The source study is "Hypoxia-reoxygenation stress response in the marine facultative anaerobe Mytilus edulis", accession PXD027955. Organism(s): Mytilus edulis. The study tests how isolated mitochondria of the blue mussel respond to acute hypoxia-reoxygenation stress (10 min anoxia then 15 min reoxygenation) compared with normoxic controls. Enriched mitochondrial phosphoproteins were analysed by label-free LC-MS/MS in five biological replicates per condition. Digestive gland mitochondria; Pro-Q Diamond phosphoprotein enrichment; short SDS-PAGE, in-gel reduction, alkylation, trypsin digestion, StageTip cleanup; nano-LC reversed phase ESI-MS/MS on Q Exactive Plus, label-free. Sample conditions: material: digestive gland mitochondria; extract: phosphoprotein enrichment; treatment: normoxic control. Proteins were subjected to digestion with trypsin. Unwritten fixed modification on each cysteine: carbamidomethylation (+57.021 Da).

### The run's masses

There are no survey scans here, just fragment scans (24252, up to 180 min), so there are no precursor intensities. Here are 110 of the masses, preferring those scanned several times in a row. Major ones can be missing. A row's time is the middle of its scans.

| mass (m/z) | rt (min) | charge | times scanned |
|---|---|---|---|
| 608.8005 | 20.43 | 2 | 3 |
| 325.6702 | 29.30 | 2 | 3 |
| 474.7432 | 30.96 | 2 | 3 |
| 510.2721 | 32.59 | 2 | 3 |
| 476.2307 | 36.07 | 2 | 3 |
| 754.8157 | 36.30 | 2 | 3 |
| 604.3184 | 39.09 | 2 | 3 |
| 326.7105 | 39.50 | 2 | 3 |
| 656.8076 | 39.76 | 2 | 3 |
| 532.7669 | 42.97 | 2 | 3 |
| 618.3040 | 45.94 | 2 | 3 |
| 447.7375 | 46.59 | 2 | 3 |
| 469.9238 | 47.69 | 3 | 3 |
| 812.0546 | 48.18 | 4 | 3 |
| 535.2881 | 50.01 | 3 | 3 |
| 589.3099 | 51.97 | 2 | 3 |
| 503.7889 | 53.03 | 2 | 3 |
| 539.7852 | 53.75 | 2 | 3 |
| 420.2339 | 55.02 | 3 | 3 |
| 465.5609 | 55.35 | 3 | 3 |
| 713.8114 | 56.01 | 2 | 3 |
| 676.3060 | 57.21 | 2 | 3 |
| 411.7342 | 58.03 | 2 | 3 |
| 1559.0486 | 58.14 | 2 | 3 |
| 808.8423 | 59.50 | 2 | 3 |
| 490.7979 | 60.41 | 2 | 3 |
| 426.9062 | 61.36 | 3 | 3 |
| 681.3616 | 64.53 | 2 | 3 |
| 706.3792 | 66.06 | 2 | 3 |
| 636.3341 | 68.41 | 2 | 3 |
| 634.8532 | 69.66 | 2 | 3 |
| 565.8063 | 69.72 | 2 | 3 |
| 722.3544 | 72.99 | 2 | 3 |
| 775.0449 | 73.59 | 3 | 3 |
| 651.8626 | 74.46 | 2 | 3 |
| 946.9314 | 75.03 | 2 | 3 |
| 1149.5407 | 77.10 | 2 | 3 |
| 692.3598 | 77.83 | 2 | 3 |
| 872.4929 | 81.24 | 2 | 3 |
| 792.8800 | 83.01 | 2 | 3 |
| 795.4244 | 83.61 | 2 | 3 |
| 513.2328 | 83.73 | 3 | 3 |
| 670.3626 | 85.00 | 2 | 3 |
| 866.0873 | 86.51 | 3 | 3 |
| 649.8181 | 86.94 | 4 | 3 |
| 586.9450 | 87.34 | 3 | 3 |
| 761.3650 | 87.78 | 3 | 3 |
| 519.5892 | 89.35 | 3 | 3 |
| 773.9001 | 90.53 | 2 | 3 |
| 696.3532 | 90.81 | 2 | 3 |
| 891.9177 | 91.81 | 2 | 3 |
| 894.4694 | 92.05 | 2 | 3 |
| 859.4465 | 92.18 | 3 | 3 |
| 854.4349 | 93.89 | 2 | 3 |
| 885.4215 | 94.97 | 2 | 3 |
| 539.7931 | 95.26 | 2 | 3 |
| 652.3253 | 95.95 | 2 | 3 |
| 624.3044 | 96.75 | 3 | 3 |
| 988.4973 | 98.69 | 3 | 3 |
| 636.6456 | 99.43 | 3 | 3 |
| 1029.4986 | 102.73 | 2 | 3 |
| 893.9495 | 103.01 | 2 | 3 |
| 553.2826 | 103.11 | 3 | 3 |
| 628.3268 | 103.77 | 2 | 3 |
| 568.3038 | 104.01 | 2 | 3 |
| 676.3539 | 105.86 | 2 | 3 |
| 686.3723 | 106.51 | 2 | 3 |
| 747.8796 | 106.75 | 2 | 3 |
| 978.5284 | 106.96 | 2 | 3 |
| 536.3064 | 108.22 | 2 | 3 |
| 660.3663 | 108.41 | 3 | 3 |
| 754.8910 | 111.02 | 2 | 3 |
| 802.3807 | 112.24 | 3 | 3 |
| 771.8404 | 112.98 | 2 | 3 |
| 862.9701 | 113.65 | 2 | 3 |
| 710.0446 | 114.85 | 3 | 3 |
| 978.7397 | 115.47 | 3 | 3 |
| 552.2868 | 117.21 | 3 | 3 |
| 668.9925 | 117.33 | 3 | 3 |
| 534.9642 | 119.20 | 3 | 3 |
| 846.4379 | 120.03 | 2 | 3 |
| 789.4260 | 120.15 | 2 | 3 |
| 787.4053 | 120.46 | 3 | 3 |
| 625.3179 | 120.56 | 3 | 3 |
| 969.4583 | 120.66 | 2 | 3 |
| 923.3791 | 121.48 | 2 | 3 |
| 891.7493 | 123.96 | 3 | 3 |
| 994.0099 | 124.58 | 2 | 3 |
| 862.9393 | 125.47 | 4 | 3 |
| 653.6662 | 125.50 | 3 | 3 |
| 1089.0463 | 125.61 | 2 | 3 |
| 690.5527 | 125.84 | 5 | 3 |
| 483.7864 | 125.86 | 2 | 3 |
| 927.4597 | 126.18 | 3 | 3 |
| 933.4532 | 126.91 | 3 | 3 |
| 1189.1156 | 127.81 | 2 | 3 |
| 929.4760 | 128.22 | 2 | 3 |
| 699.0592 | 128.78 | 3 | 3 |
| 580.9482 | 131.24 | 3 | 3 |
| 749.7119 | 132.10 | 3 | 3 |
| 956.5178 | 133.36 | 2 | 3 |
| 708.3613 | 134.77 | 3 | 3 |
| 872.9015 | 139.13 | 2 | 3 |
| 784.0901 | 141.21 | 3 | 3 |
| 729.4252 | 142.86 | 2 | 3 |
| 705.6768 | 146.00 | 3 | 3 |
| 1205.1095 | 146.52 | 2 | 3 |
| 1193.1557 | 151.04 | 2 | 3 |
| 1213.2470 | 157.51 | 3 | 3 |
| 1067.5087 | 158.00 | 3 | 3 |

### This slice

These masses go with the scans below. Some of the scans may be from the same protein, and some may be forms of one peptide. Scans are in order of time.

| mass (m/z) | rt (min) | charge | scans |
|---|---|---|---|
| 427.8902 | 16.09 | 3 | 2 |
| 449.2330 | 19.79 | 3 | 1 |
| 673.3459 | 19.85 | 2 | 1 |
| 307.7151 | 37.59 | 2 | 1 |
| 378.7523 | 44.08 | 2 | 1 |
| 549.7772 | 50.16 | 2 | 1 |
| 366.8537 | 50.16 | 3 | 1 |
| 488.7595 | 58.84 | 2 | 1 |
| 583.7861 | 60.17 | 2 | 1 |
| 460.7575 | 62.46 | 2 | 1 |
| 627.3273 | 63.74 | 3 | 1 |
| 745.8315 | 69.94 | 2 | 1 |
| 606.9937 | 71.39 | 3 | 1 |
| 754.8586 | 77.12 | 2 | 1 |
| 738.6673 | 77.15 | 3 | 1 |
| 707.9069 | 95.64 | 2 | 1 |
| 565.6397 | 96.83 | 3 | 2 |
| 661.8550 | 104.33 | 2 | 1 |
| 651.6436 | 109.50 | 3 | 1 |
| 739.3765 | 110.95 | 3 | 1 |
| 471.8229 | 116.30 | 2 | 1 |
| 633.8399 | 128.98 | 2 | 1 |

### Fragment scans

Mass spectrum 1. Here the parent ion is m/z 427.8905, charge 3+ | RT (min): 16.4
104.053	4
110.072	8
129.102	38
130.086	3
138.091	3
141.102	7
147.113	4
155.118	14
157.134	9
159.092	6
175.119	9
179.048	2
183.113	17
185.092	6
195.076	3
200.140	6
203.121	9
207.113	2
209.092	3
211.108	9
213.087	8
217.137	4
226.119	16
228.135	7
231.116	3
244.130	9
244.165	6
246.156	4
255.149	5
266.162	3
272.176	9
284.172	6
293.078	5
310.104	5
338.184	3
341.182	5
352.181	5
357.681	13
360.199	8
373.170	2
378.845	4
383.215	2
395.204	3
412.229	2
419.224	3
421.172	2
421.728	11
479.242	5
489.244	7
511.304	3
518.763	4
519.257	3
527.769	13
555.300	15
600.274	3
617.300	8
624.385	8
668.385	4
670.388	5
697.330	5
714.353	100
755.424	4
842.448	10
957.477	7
Suggested sequence: INPDKPQENAR
P(correct): 99%
Source protein: Methenyltetrahydrofolate synthase domain-containing protein (MEDL_30568, A0A8S3SCC6)
What each peak is:
ion	m/z
y1	175.119
internal PD-28	185.092
a2	200.140
b2-17	211.108
internal PD	213.087
internal PQ	226.119
b2	228.135
internal DK	244.130
y2	246.156
internal PDK	341.182
y9^3	352.181
y6^2	357.681
y3	360.199
y7^2	421.728
y8^2	479.242
y4	489.244
y9-17^2	519.257
y9^2	527.769
y5-17	600.274
y5	617.300
y6-17	697.330
y6	714.353
y7	842.448
y8	957.477

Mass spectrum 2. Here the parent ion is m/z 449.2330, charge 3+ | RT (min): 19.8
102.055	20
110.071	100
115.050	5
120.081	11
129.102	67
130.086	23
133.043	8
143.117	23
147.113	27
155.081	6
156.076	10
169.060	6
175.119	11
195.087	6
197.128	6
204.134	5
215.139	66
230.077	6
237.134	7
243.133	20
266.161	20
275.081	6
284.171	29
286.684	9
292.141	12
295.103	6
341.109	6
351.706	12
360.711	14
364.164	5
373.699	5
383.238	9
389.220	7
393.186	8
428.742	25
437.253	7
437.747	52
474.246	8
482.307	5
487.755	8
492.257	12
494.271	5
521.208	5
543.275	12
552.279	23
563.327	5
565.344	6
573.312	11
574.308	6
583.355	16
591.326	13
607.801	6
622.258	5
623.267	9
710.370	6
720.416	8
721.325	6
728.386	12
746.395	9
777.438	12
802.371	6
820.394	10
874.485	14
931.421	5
Suggested sequence: LEGGDPGHTVVHK
P(correct): 99%
Source protein: UspA domain-containing protein (MEDL_44993, A0A8S3TPE3)
What each peak is:
ion	m/z
E immonium	102.055
H immonium	110.071
internal GG	115.050
y1-18	129.102
y1-17	130.086
y1	147.113
internal PG	155.081
internal GH	195.087
a2	215.139
internal GGD	230.077
internal VH	237.134
b2	243.133
y2-18	266.161
y2	284.171
internal PGH	292.141
y6-18^2	351.706
y6^2	360.711
y3	383.238
y7^2	389.220
internal PGHT	393.186
y8-18^2	428.742
internal HTVV	437.253
y8^2	437.747
y4	482.307
internal PGHTV	492.257
y11-18^2	543.275
y11^2	552.279
y5-18	565.344
y5	583.355
internal PGHTVV	591.326
y12-18^2	607.801
y6	720.416
y7	777.438
y8	874.485

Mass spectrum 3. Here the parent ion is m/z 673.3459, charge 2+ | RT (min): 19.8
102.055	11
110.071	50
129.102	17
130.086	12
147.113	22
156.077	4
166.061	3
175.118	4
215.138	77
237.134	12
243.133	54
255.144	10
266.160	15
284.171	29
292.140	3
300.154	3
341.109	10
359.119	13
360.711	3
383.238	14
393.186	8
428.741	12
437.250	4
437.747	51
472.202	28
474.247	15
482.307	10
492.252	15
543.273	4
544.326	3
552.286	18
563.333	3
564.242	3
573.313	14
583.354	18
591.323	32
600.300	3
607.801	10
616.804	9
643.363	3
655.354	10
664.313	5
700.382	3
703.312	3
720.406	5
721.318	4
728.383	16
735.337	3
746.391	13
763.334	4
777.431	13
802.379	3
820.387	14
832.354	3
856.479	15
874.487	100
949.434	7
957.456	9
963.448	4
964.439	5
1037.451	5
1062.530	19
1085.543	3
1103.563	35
The same neutral mass as scan 2, in a different charge state and at about the same time. The peaks in common include that scan's y4, y5, y6, y6^2, y7, y8, y8^2 and y11^2.
Suggested sequence: LEGGDPGHTVVHK
P(correct): 99%
Source protein: UspA domain-containing protein (MEDL_44993, A0A8S3TPE3)
What each peak is:
ion	m/z
E immonium	102.055
H immonium	110.071
y1-18	129.102
y1-17	130.086
y1	147.113
a2	215.138
internal VH	237.134
b2	243.133
y2-18	266.160
y2	284.171
internal PGH	292.140
b3	300.154
internal EGGD	359.119
y6^2	360.711
y3	383.238
internal PGHT	393.186
y8-18^2	428.741
internal HTVV	437.250
y8^2	437.747
b5	472.202
y4	482.307
internal PGHTV	492.252
y11-18^2	543.273
y11^2	552.286
y5	583.354
internal PGHTVV	591.323
y12-18^2	607.801
y12^2	616.804
y6	720.406
a8	735.337
b8	763.334
y7	777.431
y8-18	856.479
y8	874.487
b10	963.448
y11-18	1085.543
y11	1103.563

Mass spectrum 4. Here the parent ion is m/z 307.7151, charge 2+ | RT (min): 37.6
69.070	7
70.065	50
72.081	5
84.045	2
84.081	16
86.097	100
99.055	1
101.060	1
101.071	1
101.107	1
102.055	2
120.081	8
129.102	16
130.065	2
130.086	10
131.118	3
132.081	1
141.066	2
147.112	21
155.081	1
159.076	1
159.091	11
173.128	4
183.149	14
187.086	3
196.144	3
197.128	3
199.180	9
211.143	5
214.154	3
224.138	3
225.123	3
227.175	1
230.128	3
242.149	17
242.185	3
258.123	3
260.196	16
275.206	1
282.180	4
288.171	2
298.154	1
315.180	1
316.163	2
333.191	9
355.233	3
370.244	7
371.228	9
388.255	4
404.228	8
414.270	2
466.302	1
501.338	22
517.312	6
Suggested sequence: no confident match

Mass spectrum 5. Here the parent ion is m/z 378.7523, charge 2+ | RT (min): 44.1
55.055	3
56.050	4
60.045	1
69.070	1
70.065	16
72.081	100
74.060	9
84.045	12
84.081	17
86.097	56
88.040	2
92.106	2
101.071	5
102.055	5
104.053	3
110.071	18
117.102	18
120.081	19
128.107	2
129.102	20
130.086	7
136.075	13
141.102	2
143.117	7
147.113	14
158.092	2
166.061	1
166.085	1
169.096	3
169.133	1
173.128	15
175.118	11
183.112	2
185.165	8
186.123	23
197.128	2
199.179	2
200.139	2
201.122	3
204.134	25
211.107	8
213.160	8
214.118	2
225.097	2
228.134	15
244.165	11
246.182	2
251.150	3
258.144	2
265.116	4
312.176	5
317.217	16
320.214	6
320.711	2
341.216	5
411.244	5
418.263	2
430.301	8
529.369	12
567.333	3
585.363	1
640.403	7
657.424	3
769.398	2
Suggested sequence: VQVLIGK
P(correct): 99%
Source protein: Adenosine kinase (MEDL_45306, A0A8S3TLZ7)
What each peak is:
ion	m/z
V immonium	72.081
Q-17 immonium	84.045
K-17 immonium	84.081
L/I immonium	86.097
Q immonium	101.071
y1-18	129.102
y1-17	130.086
y1	147.113
internal VL-28	185.165
y2-18	186.123
a2	200.139
y2	204.134
b2-17	211.107
internal VL	213.160
b2	228.134
y3	317.217
internal QVL	341.216
y4	430.301
y5	529.369
y6-17	640.403
y6	657.424

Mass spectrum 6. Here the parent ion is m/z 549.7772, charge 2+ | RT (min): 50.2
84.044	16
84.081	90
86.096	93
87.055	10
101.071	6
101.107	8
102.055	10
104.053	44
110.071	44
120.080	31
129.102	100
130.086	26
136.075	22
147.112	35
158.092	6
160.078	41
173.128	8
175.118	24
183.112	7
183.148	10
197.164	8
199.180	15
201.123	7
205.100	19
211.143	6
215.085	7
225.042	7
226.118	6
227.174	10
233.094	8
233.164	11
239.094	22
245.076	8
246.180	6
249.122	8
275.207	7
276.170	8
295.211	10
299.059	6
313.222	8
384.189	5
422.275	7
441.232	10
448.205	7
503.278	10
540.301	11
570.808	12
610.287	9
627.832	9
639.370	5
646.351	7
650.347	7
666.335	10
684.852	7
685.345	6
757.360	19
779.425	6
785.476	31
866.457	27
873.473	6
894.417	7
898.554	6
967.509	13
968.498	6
Suggested sequence: MTSLDEFKK
P(correct): 99%
Source protein: Methenyltetrahydrofolate synthase domain-containing protein (MEDL_30568, A0A8S3SCC6)
What each peak is:
ion	m/z
E-18 immonium	84.044
K-17 immonium	84.081
L/I immonium	86.096
K immonium	101.107
E immonium	102.055
M immonium	104.053
F immonium	120.080
y1-18	129.102
y1-17	130.086
y1	147.112
a2	205.100
b2-18	215.085
b2	233.094
y2	275.207
y3	422.275
y6	779.425
y7	866.457
y8	967.509

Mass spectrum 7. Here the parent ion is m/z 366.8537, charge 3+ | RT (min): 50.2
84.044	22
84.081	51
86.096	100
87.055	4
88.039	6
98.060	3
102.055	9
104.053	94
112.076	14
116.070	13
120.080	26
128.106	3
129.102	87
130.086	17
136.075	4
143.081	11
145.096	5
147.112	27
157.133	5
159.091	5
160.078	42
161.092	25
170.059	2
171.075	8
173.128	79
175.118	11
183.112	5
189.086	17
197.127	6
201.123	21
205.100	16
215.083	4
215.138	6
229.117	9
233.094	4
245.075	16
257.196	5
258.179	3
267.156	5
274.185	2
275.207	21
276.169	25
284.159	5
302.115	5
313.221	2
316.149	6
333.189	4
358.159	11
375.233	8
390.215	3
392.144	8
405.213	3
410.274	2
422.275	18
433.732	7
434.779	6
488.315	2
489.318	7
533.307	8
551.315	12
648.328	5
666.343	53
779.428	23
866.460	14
Same neutral mass as scan 6, in a different charge state and at about the same time. The peaks in common include that scan's b2, y1, y2, y3, y6 and y7.
Suggested sequence: MTSLDEFKK
P(correct): 99%
Source protein: Methenyltetrahydrofolate synthase domain-containing protein (MEDL_30568, A0A8S3SCC6)
What each peak is:
ion	m/z
E-18 immonium	84.044
K-17 immonium	84.081
L/I immonium	86.096
D immonium	88.039
E immonium	102.055
M immonium	104.053
F immonium	120.080
y1-18	129.102
y1-17	130.086
y1	147.112
internal TS-28	161.092
internal TS-18	171.075
internal SL-28	173.128
internal SL-18	183.112
internal TS	189.086
internal SL	201.123
a2	205.100
b2-18	215.083
internal LD	229.117
b2	233.094
internal DE	245.075
y2-18	257.196
y2-17	258.179
y4-18^2	267.156
y2	275.207
internal FK	276.169
b3-18	302.115
internal SLD	316.149
internal LDE	358.159
y6^2	390.215
internal DEF	392.144
internal EFK	405.213
y3	422.275
y7^2	433.732
y4-18	533.307
y4	551.315
y5-18	648.328
y5	666.343
y6	779.428
y7	866.460

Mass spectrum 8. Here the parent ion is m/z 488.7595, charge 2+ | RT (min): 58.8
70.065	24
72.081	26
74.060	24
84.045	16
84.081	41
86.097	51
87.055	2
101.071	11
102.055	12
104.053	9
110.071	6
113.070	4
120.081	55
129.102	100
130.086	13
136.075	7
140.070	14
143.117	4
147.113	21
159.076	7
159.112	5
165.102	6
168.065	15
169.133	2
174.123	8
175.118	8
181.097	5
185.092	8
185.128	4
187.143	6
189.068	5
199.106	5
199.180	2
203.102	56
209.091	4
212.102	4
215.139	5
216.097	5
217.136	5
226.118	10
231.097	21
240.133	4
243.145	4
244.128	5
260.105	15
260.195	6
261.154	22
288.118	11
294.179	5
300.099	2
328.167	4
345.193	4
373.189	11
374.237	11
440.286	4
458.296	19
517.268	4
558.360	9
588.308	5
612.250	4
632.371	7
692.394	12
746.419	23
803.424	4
Suggested sequence: TEGMALLNK
P(correct): 99%
Source protein: Eukaryotic translation initiation factor 2 subunit 1 (MEDL_47404, A0A8S3TTB9)
What each peak is:
ion	m/z
a1	74.060
E-18 immonium	84.045
K-17 immonium	84.081
L/I immonium	86.097
N immonium	87.055
E immonium	102.055
M immonium	104.053
y1-18	129.102
y1-17	130.086
y1	147.113
a2	203.102
b2	231.097
y2-18	243.145
y2-17	244.128
internal GMA	260.105
y2	261.154
b3	288.118
internal GMAL	373.189
y3	374.237
y5	558.360
y7	746.419

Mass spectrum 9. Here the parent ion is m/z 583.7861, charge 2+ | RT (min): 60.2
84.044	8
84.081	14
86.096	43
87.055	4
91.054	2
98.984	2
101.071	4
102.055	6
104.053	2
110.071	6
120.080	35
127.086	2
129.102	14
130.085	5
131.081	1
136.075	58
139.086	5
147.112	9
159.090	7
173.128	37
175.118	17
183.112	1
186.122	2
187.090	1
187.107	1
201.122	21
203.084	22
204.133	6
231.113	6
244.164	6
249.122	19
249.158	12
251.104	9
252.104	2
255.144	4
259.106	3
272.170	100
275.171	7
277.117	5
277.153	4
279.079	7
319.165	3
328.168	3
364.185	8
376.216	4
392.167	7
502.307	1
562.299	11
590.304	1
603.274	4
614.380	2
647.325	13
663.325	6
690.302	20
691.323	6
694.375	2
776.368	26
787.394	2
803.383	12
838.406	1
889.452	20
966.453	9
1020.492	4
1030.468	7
Suggested sequence: SLYLSSEDPR
P(correct): 99%
Source protein: IBA57 (MEDL_6032, A0A8S3Q8A6)
What each peak is:
ion	m/z
E-18 immonium	84.044
L/I immonium	86.096
E immonium	102.055
Y immonium	136.075
a2	173.128
y1	175.118
b2-18	183.112
b2	201.122
internal LY-28	249.158
y2-17	255.144
y2	272.170
internal LY	277.153
b3	364.185
y5	603.274
y6	690.302
y7	803.383
y8	966.453

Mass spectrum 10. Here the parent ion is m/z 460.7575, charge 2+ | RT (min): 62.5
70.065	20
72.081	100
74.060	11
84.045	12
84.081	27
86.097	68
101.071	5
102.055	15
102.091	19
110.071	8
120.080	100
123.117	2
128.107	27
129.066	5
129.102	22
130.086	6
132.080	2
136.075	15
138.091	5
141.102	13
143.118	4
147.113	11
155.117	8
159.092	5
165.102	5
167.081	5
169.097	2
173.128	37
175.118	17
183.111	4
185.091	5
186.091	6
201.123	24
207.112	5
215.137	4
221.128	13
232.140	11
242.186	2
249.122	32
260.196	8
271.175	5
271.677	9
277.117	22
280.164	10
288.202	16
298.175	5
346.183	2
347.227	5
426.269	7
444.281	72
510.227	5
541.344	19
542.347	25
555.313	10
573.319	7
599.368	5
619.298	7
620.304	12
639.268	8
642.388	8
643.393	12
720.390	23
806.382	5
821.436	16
Suggested sequence: VTFEPSLK
P(correct): 99%
Source protein: Adenosine kinase (MEDL_45306, A0A8S3TLZ7)
What each peak is:
ion	m/z
P immonium	70.065
V immonium	72.081
T immonium	74.060
E-18 immonium	84.045
K-17 immonium	84.081
L/I immonium	86.097
E immonium	102.055
F immonium	120.080
y1-18	129.102
y1-17	130.086
y1	147.113
internal PS-18	167.081
a2	173.128
b2-18	183.111
internal PS	185.091
b2	201.123
internal TF-28	221.128
y2-18	242.186
internal TF	249.122
y2	260.196
internal FE	277.117
internal PSL-18	280.164
internal PSL	298.175
y3	347.227
y4-18	426.269
y4	444.281
y5-18	555.313
y5	573.319
y6	720.390
y7	821.436

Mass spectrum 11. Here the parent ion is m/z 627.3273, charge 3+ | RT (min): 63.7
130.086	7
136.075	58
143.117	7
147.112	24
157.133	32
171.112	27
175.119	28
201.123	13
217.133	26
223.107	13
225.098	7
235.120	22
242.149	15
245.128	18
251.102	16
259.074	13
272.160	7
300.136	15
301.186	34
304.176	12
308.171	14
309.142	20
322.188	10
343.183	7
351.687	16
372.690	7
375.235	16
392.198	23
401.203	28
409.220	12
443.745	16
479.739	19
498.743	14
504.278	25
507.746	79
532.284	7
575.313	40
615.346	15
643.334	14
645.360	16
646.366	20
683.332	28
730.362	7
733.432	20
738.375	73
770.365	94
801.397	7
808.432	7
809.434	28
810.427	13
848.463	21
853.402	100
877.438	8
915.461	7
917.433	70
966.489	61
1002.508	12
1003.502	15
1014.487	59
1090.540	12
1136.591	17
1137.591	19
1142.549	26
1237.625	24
Suggested sequence: AIHSPHTGIIDYAEVTR
P(correct): 99%
Source protein: L-2-hydroxyglutarate dehydrogenase, mitochondrial (MEDL_41068, A0A8S3TBA5)
What each peak is:
ion	m/z
Y immonium	136.075
a2	157.133
y1	175.119
internal TGI	272.160
b3-18	304.176
b3	322.188
b7^2	372.690
y3	375.235
b8-18^2	392.198
b8^2	401.203
b4	409.220
y4	504.278
y5	575.313
b6	643.334
y6	738.375
b8	801.397
y7	853.402
y8	966.489
y10	1136.591
y10 iso1	1137.591
y11	1237.625

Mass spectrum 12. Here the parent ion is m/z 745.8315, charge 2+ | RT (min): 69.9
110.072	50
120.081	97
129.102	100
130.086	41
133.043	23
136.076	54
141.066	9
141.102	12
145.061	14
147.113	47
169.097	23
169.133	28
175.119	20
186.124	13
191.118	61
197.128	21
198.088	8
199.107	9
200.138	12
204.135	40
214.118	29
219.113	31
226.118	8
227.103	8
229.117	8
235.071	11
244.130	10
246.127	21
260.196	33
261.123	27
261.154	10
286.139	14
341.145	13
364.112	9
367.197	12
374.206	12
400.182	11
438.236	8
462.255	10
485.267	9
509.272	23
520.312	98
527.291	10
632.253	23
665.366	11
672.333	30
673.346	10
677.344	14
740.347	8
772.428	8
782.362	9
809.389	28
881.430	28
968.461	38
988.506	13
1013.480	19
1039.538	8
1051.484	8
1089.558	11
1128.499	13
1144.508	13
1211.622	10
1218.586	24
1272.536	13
Suggested sequence: AFGSCSGFNTSDIK
P(correct): 99%
Source protein: Adenosine kinase (MEDL_45306, A0A8S3TLZ7)
What each peak is:
ion	m/z
F immonium	120.081
y1-18	129.102
y1-17	130.086
C(cam) immonium	133.043
y1	147.113
a2	191.118
b2	219.113
y2	260.196
y4	462.255
y6	677.344
y8	881.430
y9	968.461
y10	1128.499
y12	1272.536

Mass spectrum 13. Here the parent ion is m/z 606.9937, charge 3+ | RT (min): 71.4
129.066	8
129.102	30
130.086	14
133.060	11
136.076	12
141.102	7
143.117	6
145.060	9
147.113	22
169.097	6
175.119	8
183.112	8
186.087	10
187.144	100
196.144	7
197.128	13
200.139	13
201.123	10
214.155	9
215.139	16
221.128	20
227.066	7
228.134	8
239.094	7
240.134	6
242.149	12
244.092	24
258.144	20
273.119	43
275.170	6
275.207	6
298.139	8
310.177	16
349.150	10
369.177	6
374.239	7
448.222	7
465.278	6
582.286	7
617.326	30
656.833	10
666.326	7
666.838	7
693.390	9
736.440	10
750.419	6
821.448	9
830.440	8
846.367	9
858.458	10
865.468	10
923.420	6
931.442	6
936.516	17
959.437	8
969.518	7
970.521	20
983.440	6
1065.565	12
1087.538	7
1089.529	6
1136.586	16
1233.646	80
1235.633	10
Suggested sequence: TLSGQVPAEAESNFLKK
P(correct): 99%
Source protein: FERM domain-containing protein 5,FERM domain-containing protein 3 (MEDL_68845, A0A8S3VIJ2)
What each peak is:
ion	m/z
y1-18	129.102
y1-17	130.086
y1	147.113
a2	187.144
b2-18	197.128
b2	215.139
internal LSG-18	240.134
internal LSG	258.144
internal SGQ	273.119
y2	275.207
internal PAE	298.139
internal SNF	349.150
internal PAEA	369.177
y11^2	617.326
y6	736.440
y7	865.468
y8	936.516
y9	1065.565
y10	1136.586
y11	1233.646

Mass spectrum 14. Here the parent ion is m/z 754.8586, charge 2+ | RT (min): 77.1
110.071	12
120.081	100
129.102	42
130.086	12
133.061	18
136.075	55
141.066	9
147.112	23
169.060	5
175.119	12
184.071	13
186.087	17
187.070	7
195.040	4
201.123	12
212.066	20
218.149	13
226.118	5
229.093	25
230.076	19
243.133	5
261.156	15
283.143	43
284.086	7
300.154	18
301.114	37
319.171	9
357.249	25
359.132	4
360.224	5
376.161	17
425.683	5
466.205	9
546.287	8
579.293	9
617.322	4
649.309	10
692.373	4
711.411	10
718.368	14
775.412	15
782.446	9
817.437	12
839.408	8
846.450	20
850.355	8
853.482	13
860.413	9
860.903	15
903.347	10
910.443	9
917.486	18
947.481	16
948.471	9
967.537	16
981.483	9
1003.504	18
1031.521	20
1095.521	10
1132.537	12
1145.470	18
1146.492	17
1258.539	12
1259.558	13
Suggested sequence: ANDLNAAM(+15.99)IIM(+15.99)GSR
P(correct): 90%
Source protein: UspA domain-containing protein (MEDL_44993, A0A8S3TPE3)
What each peak is:
ion	m/z
b2-17	169.060
y1	175.119
b2	186.087
b3-17	284.086
b3	301.114
y3	319.171
y4	466.205
y5	579.293
y6	692.373
y7-64	775.412
y7	839.408
y8-64	846.450
y8	910.443
y9-64	917.486
y9	981.483
y10-64	1031.521
y10	1095.521

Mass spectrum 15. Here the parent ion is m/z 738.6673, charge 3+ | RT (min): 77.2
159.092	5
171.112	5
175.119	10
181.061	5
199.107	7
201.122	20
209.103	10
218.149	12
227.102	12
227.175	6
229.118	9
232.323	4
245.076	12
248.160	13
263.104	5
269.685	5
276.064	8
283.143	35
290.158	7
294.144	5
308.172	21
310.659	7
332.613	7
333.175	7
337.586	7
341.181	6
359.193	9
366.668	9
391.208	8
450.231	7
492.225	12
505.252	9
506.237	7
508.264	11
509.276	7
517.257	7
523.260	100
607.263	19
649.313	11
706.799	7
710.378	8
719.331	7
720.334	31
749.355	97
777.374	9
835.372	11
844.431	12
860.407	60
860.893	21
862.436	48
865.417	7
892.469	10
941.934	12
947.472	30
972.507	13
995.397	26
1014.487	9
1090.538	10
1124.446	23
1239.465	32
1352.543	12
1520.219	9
Suggested sequence: HAVTNPEILDECDIDDETK
P(correct): 99%
Source protein: Eukaryotic translation initiation factor 2 subunit 1 (MEDL_47404, A0A8S3TTB9)
What each peak is:
ion	m/z
internal AV	171.112
internal PE-28	199.107
internal VT	201.122
b2	209.103
internal PE	227.102
internal IL	227.175
internal LD	229.118
internal DE	245.076
y2	248.160
internal CD	276.064
b3-18	290.158
b3	308.172
b6^2	310.659
y3-18	359.193
b7-17^2	366.668
b4-18	391.208
y4	492.225
b5-18	505.252
b5-17	506.237
b5	523.260
y5	607.263
y6	720.334
b7	749.355
y7	835.372
b8-18	844.431
b8	862.436
y8	995.397
b10	1090.538
y9	1124.446
y10	1239.465
y11	1352.543

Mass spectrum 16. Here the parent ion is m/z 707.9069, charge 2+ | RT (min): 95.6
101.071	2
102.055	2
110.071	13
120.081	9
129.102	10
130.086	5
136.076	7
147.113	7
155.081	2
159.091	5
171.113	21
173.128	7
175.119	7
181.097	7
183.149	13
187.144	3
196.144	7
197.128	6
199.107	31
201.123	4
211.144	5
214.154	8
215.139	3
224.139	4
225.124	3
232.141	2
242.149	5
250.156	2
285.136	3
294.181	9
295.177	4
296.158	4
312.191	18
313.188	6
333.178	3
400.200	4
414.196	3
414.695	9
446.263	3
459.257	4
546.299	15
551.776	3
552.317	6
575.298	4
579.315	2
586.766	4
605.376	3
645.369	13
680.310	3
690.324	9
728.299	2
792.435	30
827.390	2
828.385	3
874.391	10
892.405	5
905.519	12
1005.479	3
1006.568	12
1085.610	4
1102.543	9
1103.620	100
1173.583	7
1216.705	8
Suggested sequence: TPIPTIFVGSVQR
P(correct): 99%
Source protein: Methenyltetrahydrofolate synthase domain-containing protein (MEDL_30568, A0A8S3SCC6)
What each peak is:
ion	m/z
Q immonium	101.071
F immonium	120.081
a2	171.113
y1	175.119
b2-18	181.097
internal PI-28	183.149
internal TI-28	187.144
internal TI-18	197.128
b2	199.107
internal PI	211.144
internal TI	215.139
b3-18	294.181
b3	312.191
internal PTIF	459.257
y5	546.299
y10^2	552.317
y6	645.369
y7	792.435
y8	905.519
y9	1006.568
y10-18	1085.610
y10	1103.620
y11	1216.705

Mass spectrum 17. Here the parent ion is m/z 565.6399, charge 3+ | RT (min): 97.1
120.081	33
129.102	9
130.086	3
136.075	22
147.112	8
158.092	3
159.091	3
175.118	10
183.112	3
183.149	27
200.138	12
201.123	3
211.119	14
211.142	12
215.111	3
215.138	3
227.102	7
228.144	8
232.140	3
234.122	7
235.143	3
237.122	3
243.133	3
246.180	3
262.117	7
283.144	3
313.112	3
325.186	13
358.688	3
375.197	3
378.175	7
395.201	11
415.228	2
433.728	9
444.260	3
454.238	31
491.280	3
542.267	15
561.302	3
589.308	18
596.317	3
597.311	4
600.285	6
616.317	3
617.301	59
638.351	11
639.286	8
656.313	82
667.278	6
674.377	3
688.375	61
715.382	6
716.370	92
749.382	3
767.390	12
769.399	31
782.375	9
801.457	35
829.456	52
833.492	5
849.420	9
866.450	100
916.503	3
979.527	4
Suggested sequence: no confident match

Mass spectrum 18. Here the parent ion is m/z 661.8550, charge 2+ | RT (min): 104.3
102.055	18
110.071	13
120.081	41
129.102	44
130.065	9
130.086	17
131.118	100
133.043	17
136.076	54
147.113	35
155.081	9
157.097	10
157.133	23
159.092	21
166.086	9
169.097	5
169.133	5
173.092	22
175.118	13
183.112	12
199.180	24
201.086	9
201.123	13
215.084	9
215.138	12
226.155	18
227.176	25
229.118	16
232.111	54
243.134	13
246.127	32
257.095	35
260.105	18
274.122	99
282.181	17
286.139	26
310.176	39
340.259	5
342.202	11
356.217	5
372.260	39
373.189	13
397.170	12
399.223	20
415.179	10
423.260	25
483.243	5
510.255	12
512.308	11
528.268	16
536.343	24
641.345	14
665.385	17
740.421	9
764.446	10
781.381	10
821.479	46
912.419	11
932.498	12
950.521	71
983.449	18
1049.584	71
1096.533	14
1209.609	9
Suggested sequence: LCVEGVELLYK
P(correct): 99%
Source protein: L-2-hydroxyglutarate dehydrogenase, mitochondrial (MEDL_41068, A0A8S3TBA5)
What each peak is:
ion	m/z
E immonium	102.055
y1-18	129.102
y1-17	130.086
C(cam) immonium	133.043
Y immonium	136.076
y1	147.113
a2	246.127
b2	274.122
internal VEG	286.139
y2	310.176
internal VEL	342.202
internal ELL	356.217
b3	373.189
internal GVEL	399.223
internal EGVE	415.179
y3	423.260
y4	536.343
y5	665.385
y6	764.446
y7	821.479
y8-18	932.498
y8	950.521
y9	1049.584
y10	1209.609

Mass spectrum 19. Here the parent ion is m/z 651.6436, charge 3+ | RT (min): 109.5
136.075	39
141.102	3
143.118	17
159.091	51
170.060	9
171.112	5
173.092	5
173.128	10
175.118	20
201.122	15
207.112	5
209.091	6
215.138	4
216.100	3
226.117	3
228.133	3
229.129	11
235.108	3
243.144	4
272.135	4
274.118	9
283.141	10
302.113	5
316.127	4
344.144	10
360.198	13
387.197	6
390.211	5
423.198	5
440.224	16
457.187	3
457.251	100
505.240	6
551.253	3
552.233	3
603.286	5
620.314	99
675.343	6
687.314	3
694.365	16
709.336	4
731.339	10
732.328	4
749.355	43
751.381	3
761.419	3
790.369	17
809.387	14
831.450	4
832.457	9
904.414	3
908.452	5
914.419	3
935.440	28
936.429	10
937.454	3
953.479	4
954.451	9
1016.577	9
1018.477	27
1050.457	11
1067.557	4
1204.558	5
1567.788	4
Suggested sequence: NKFDGLDLDWEYPANR
P(correct): 99%
Source protein: E3.2.1.14 (MEDL_66738, A0A8S3VF47)
What each peak is:
ion	m/z
Y immonium	136.075
internal GL-28	143.118
W immonium	159.091
internal GL	171.112
y1	175.118
b2-17	226.117
y4^2	229.129
b2	243.144
y2-17	272.135
internal DW-28	274.118
internal PAN	283.141
internal DW	302.113
internal WE	316.127
internal DLD	344.144
y3	360.198
b3	390.211
y4-17	440.224
y4	457.251
b4	505.240
y5-17	603.286
y5	620.314
b6	675.343
y6-18	731.339
y6-17	732.328
y6	749.355
b7	790.369
y7	935.440
b9	1018.477
y8	1050.457
b10	1204.558

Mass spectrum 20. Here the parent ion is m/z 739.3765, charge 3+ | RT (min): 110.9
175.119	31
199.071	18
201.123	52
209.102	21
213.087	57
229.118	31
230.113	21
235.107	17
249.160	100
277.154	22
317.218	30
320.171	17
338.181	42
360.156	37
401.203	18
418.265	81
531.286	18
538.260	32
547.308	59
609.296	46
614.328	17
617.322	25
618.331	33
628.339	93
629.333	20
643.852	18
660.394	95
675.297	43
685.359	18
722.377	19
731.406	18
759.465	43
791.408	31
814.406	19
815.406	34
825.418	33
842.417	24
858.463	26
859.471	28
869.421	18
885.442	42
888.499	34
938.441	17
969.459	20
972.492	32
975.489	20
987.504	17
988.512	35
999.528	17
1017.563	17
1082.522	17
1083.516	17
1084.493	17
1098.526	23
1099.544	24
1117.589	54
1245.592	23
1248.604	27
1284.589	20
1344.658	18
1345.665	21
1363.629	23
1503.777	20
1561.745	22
Suggested sequence: not identified

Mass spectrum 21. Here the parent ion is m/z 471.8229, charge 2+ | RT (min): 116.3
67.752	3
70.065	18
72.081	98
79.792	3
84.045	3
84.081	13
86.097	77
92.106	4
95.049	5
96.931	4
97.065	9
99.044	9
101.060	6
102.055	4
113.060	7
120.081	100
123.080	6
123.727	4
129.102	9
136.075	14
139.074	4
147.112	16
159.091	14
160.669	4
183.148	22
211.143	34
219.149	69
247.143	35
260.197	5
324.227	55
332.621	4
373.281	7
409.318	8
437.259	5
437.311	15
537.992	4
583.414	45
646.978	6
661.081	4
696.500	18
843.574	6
Suggested sequence: VFLPLLLK
P(correct): 99%
Source protein: Uncharacterized protein (MEDL_16650, A0A8S3QY86)
What each peak is:
ion	m/z
P immonium	70.065
V immonium	72.081
K-17 immonium	84.081
L/I immonium	86.097
F immonium	120.081
y1-18	129.102
y1	147.112
internal LP-28	183.148
internal LP	211.143
a2	219.149
b2	247.143
y2	260.197
internal LPL	324.227
y3	373.281
internal LPLL	437.311
y5	583.414
y6	696.500
y7	843.574

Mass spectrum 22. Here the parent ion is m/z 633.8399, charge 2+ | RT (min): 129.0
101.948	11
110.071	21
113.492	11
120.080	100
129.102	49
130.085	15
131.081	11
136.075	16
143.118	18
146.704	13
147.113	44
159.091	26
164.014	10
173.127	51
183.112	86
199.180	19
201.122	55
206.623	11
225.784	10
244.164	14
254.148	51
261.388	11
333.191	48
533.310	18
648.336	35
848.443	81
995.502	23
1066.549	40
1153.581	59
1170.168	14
Suggested sequence: ISAFSLDSLWK
P(correct): 99%
Source protein: SNX10_11 (MEDL_67539, A0A8S3VQ45)
What each peak is:
ion	m/z
F immonium	120.080
y1-18	129.102
y1-17	130.085
y1	147.113
W immonium	159.091
a2	173.127
b2-18	183.112
b2	201.122
a3	244.164
b3-18	254.148
y2	333.191
y4	533.310
y5	648.336
y7	848.443
y8	995.502
y9	1066.549
y10	1153.581

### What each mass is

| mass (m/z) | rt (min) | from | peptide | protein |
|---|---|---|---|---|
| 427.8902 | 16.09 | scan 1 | INPDKPQENAR | Methenyltetrahydrofolate synthase domain-containing protein (A0A8S3SCC6) |
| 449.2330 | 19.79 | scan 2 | LEGGDPGHTVVHK | UspA domain-containing protein (A0A8S3TPE3) |
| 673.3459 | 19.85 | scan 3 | LEGGDPGHTVVHK | UspA domain-containing protein (A0A8S3TPE3) |
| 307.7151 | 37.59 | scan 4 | unknown | - |
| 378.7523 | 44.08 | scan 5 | VQVLIGK | Adenosine kinase (A0A8S3TLZ7) |
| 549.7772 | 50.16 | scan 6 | MTSLDEFKK | Methenyltetrahydrofolate synthase domain-containing protein (A0A8S3SCC6) |
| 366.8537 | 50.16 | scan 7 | MTSLDEFKK | Methenyltetrahydrofolate synthase domain-containing protein (A0A8S3SCC6) |
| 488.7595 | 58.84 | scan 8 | TEGMALLNK | Eukaryotic translation initiation factor 2 subunit 1 (A0A8S3TTB9) |
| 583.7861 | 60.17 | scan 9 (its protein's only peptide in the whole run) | SLYLSSEDPR | IBA57 (A0A8S3Q8A6) (rests on one peptide) |
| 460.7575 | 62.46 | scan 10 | VTFEPSLK | Adenosine kinase (A0A8S3TLZ7) |
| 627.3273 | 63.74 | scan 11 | AIHSPHTGIIDYAEVTR | L-2-hydroxyglutarate dehydrogenase, mitochondrial (A0A8S3TBA5) |
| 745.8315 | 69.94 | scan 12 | AFGSCSGFNTSDIK | Adenosine kinase (A0A8S3TLZ7) |
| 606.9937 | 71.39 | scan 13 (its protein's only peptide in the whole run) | TLSGQVPAEAESNFLKK | FERM domain-containing protein 5,FERM domain-containing protein 3 (A0A8S3VIJ2) (rests on one peptide) |
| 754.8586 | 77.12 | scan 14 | ANDLNAAM(+15.99)IIM(+15.99)GSR | UspA domain-containing protein (A0A8S3TPE3) |
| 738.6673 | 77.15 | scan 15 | HAVTNPEILDECDIDDETK | Eukaryotic translation initiation factor 2 subunit 1 (A0A8S3TTB9) |
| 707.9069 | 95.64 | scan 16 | TPIPTIFVGSVQR | Methenyltetrahydrofolate synthase domain-containing protein (A0A8S3SCC6) |
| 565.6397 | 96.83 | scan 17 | unknown | - |
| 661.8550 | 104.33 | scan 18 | LCVEGVELLYK | L-2-hydroxyglutarate dehydrogenase, mitochondrial (A0A8S3TBA5) |
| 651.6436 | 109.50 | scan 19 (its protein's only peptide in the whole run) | NKFDGLDLDWEYPANR | E3.2.1.14 (A0A8S3VF47) (rests on one peptide) |
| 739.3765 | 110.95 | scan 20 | unknown | - |
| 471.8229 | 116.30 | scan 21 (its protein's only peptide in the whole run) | VFLPLLLK | Uncharacterized protein (A0A8S3QY86) (rests on one peptide) |
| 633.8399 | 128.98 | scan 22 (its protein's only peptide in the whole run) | ISAFSLDSLWK | SNX10_11 (A0A8S3VQ45) (rests on one peptide) |

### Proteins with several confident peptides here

- Scans 1, 6, 7 and 16: 3 peptides of Methenyltetrahydrofolate synthase domain-containing protein (MEDL_30568, A0A8S3SCC6). These scans cover residues 59-67, 73-83 and 440-452 of its 542 residues.
- Scans 2, 3 and 14: 2 peptides of UspA domain-containing protein (MEDL_44993, A0A8S3TPE3). These scans cover residues 96-122 of its 152 residues.
- Scans 5, 10 and 12: 3 peptides of Adenosine kinase (MEDL_45306, A0A8S3TLZ7). These scans cover residues 263-276, 364-370 and 490-497 of its 521 residues.
- Scans 8 and 15: 2 peptides of Eukaryotic translation initiation factor 2 subunit 1 (MEDL_47404, A0A8S3TTB9). These scans cover residues 134-152 and 224-232 of its 309 residues.
- Scans 11 and 18: 2 peptides of L-2-hydroxyglutarate dehydrogenase, mitochondrial (MEDL_41068, A0A8S3TBA5). These scans cover residues 52-62 and 124-140 of its 569 residues.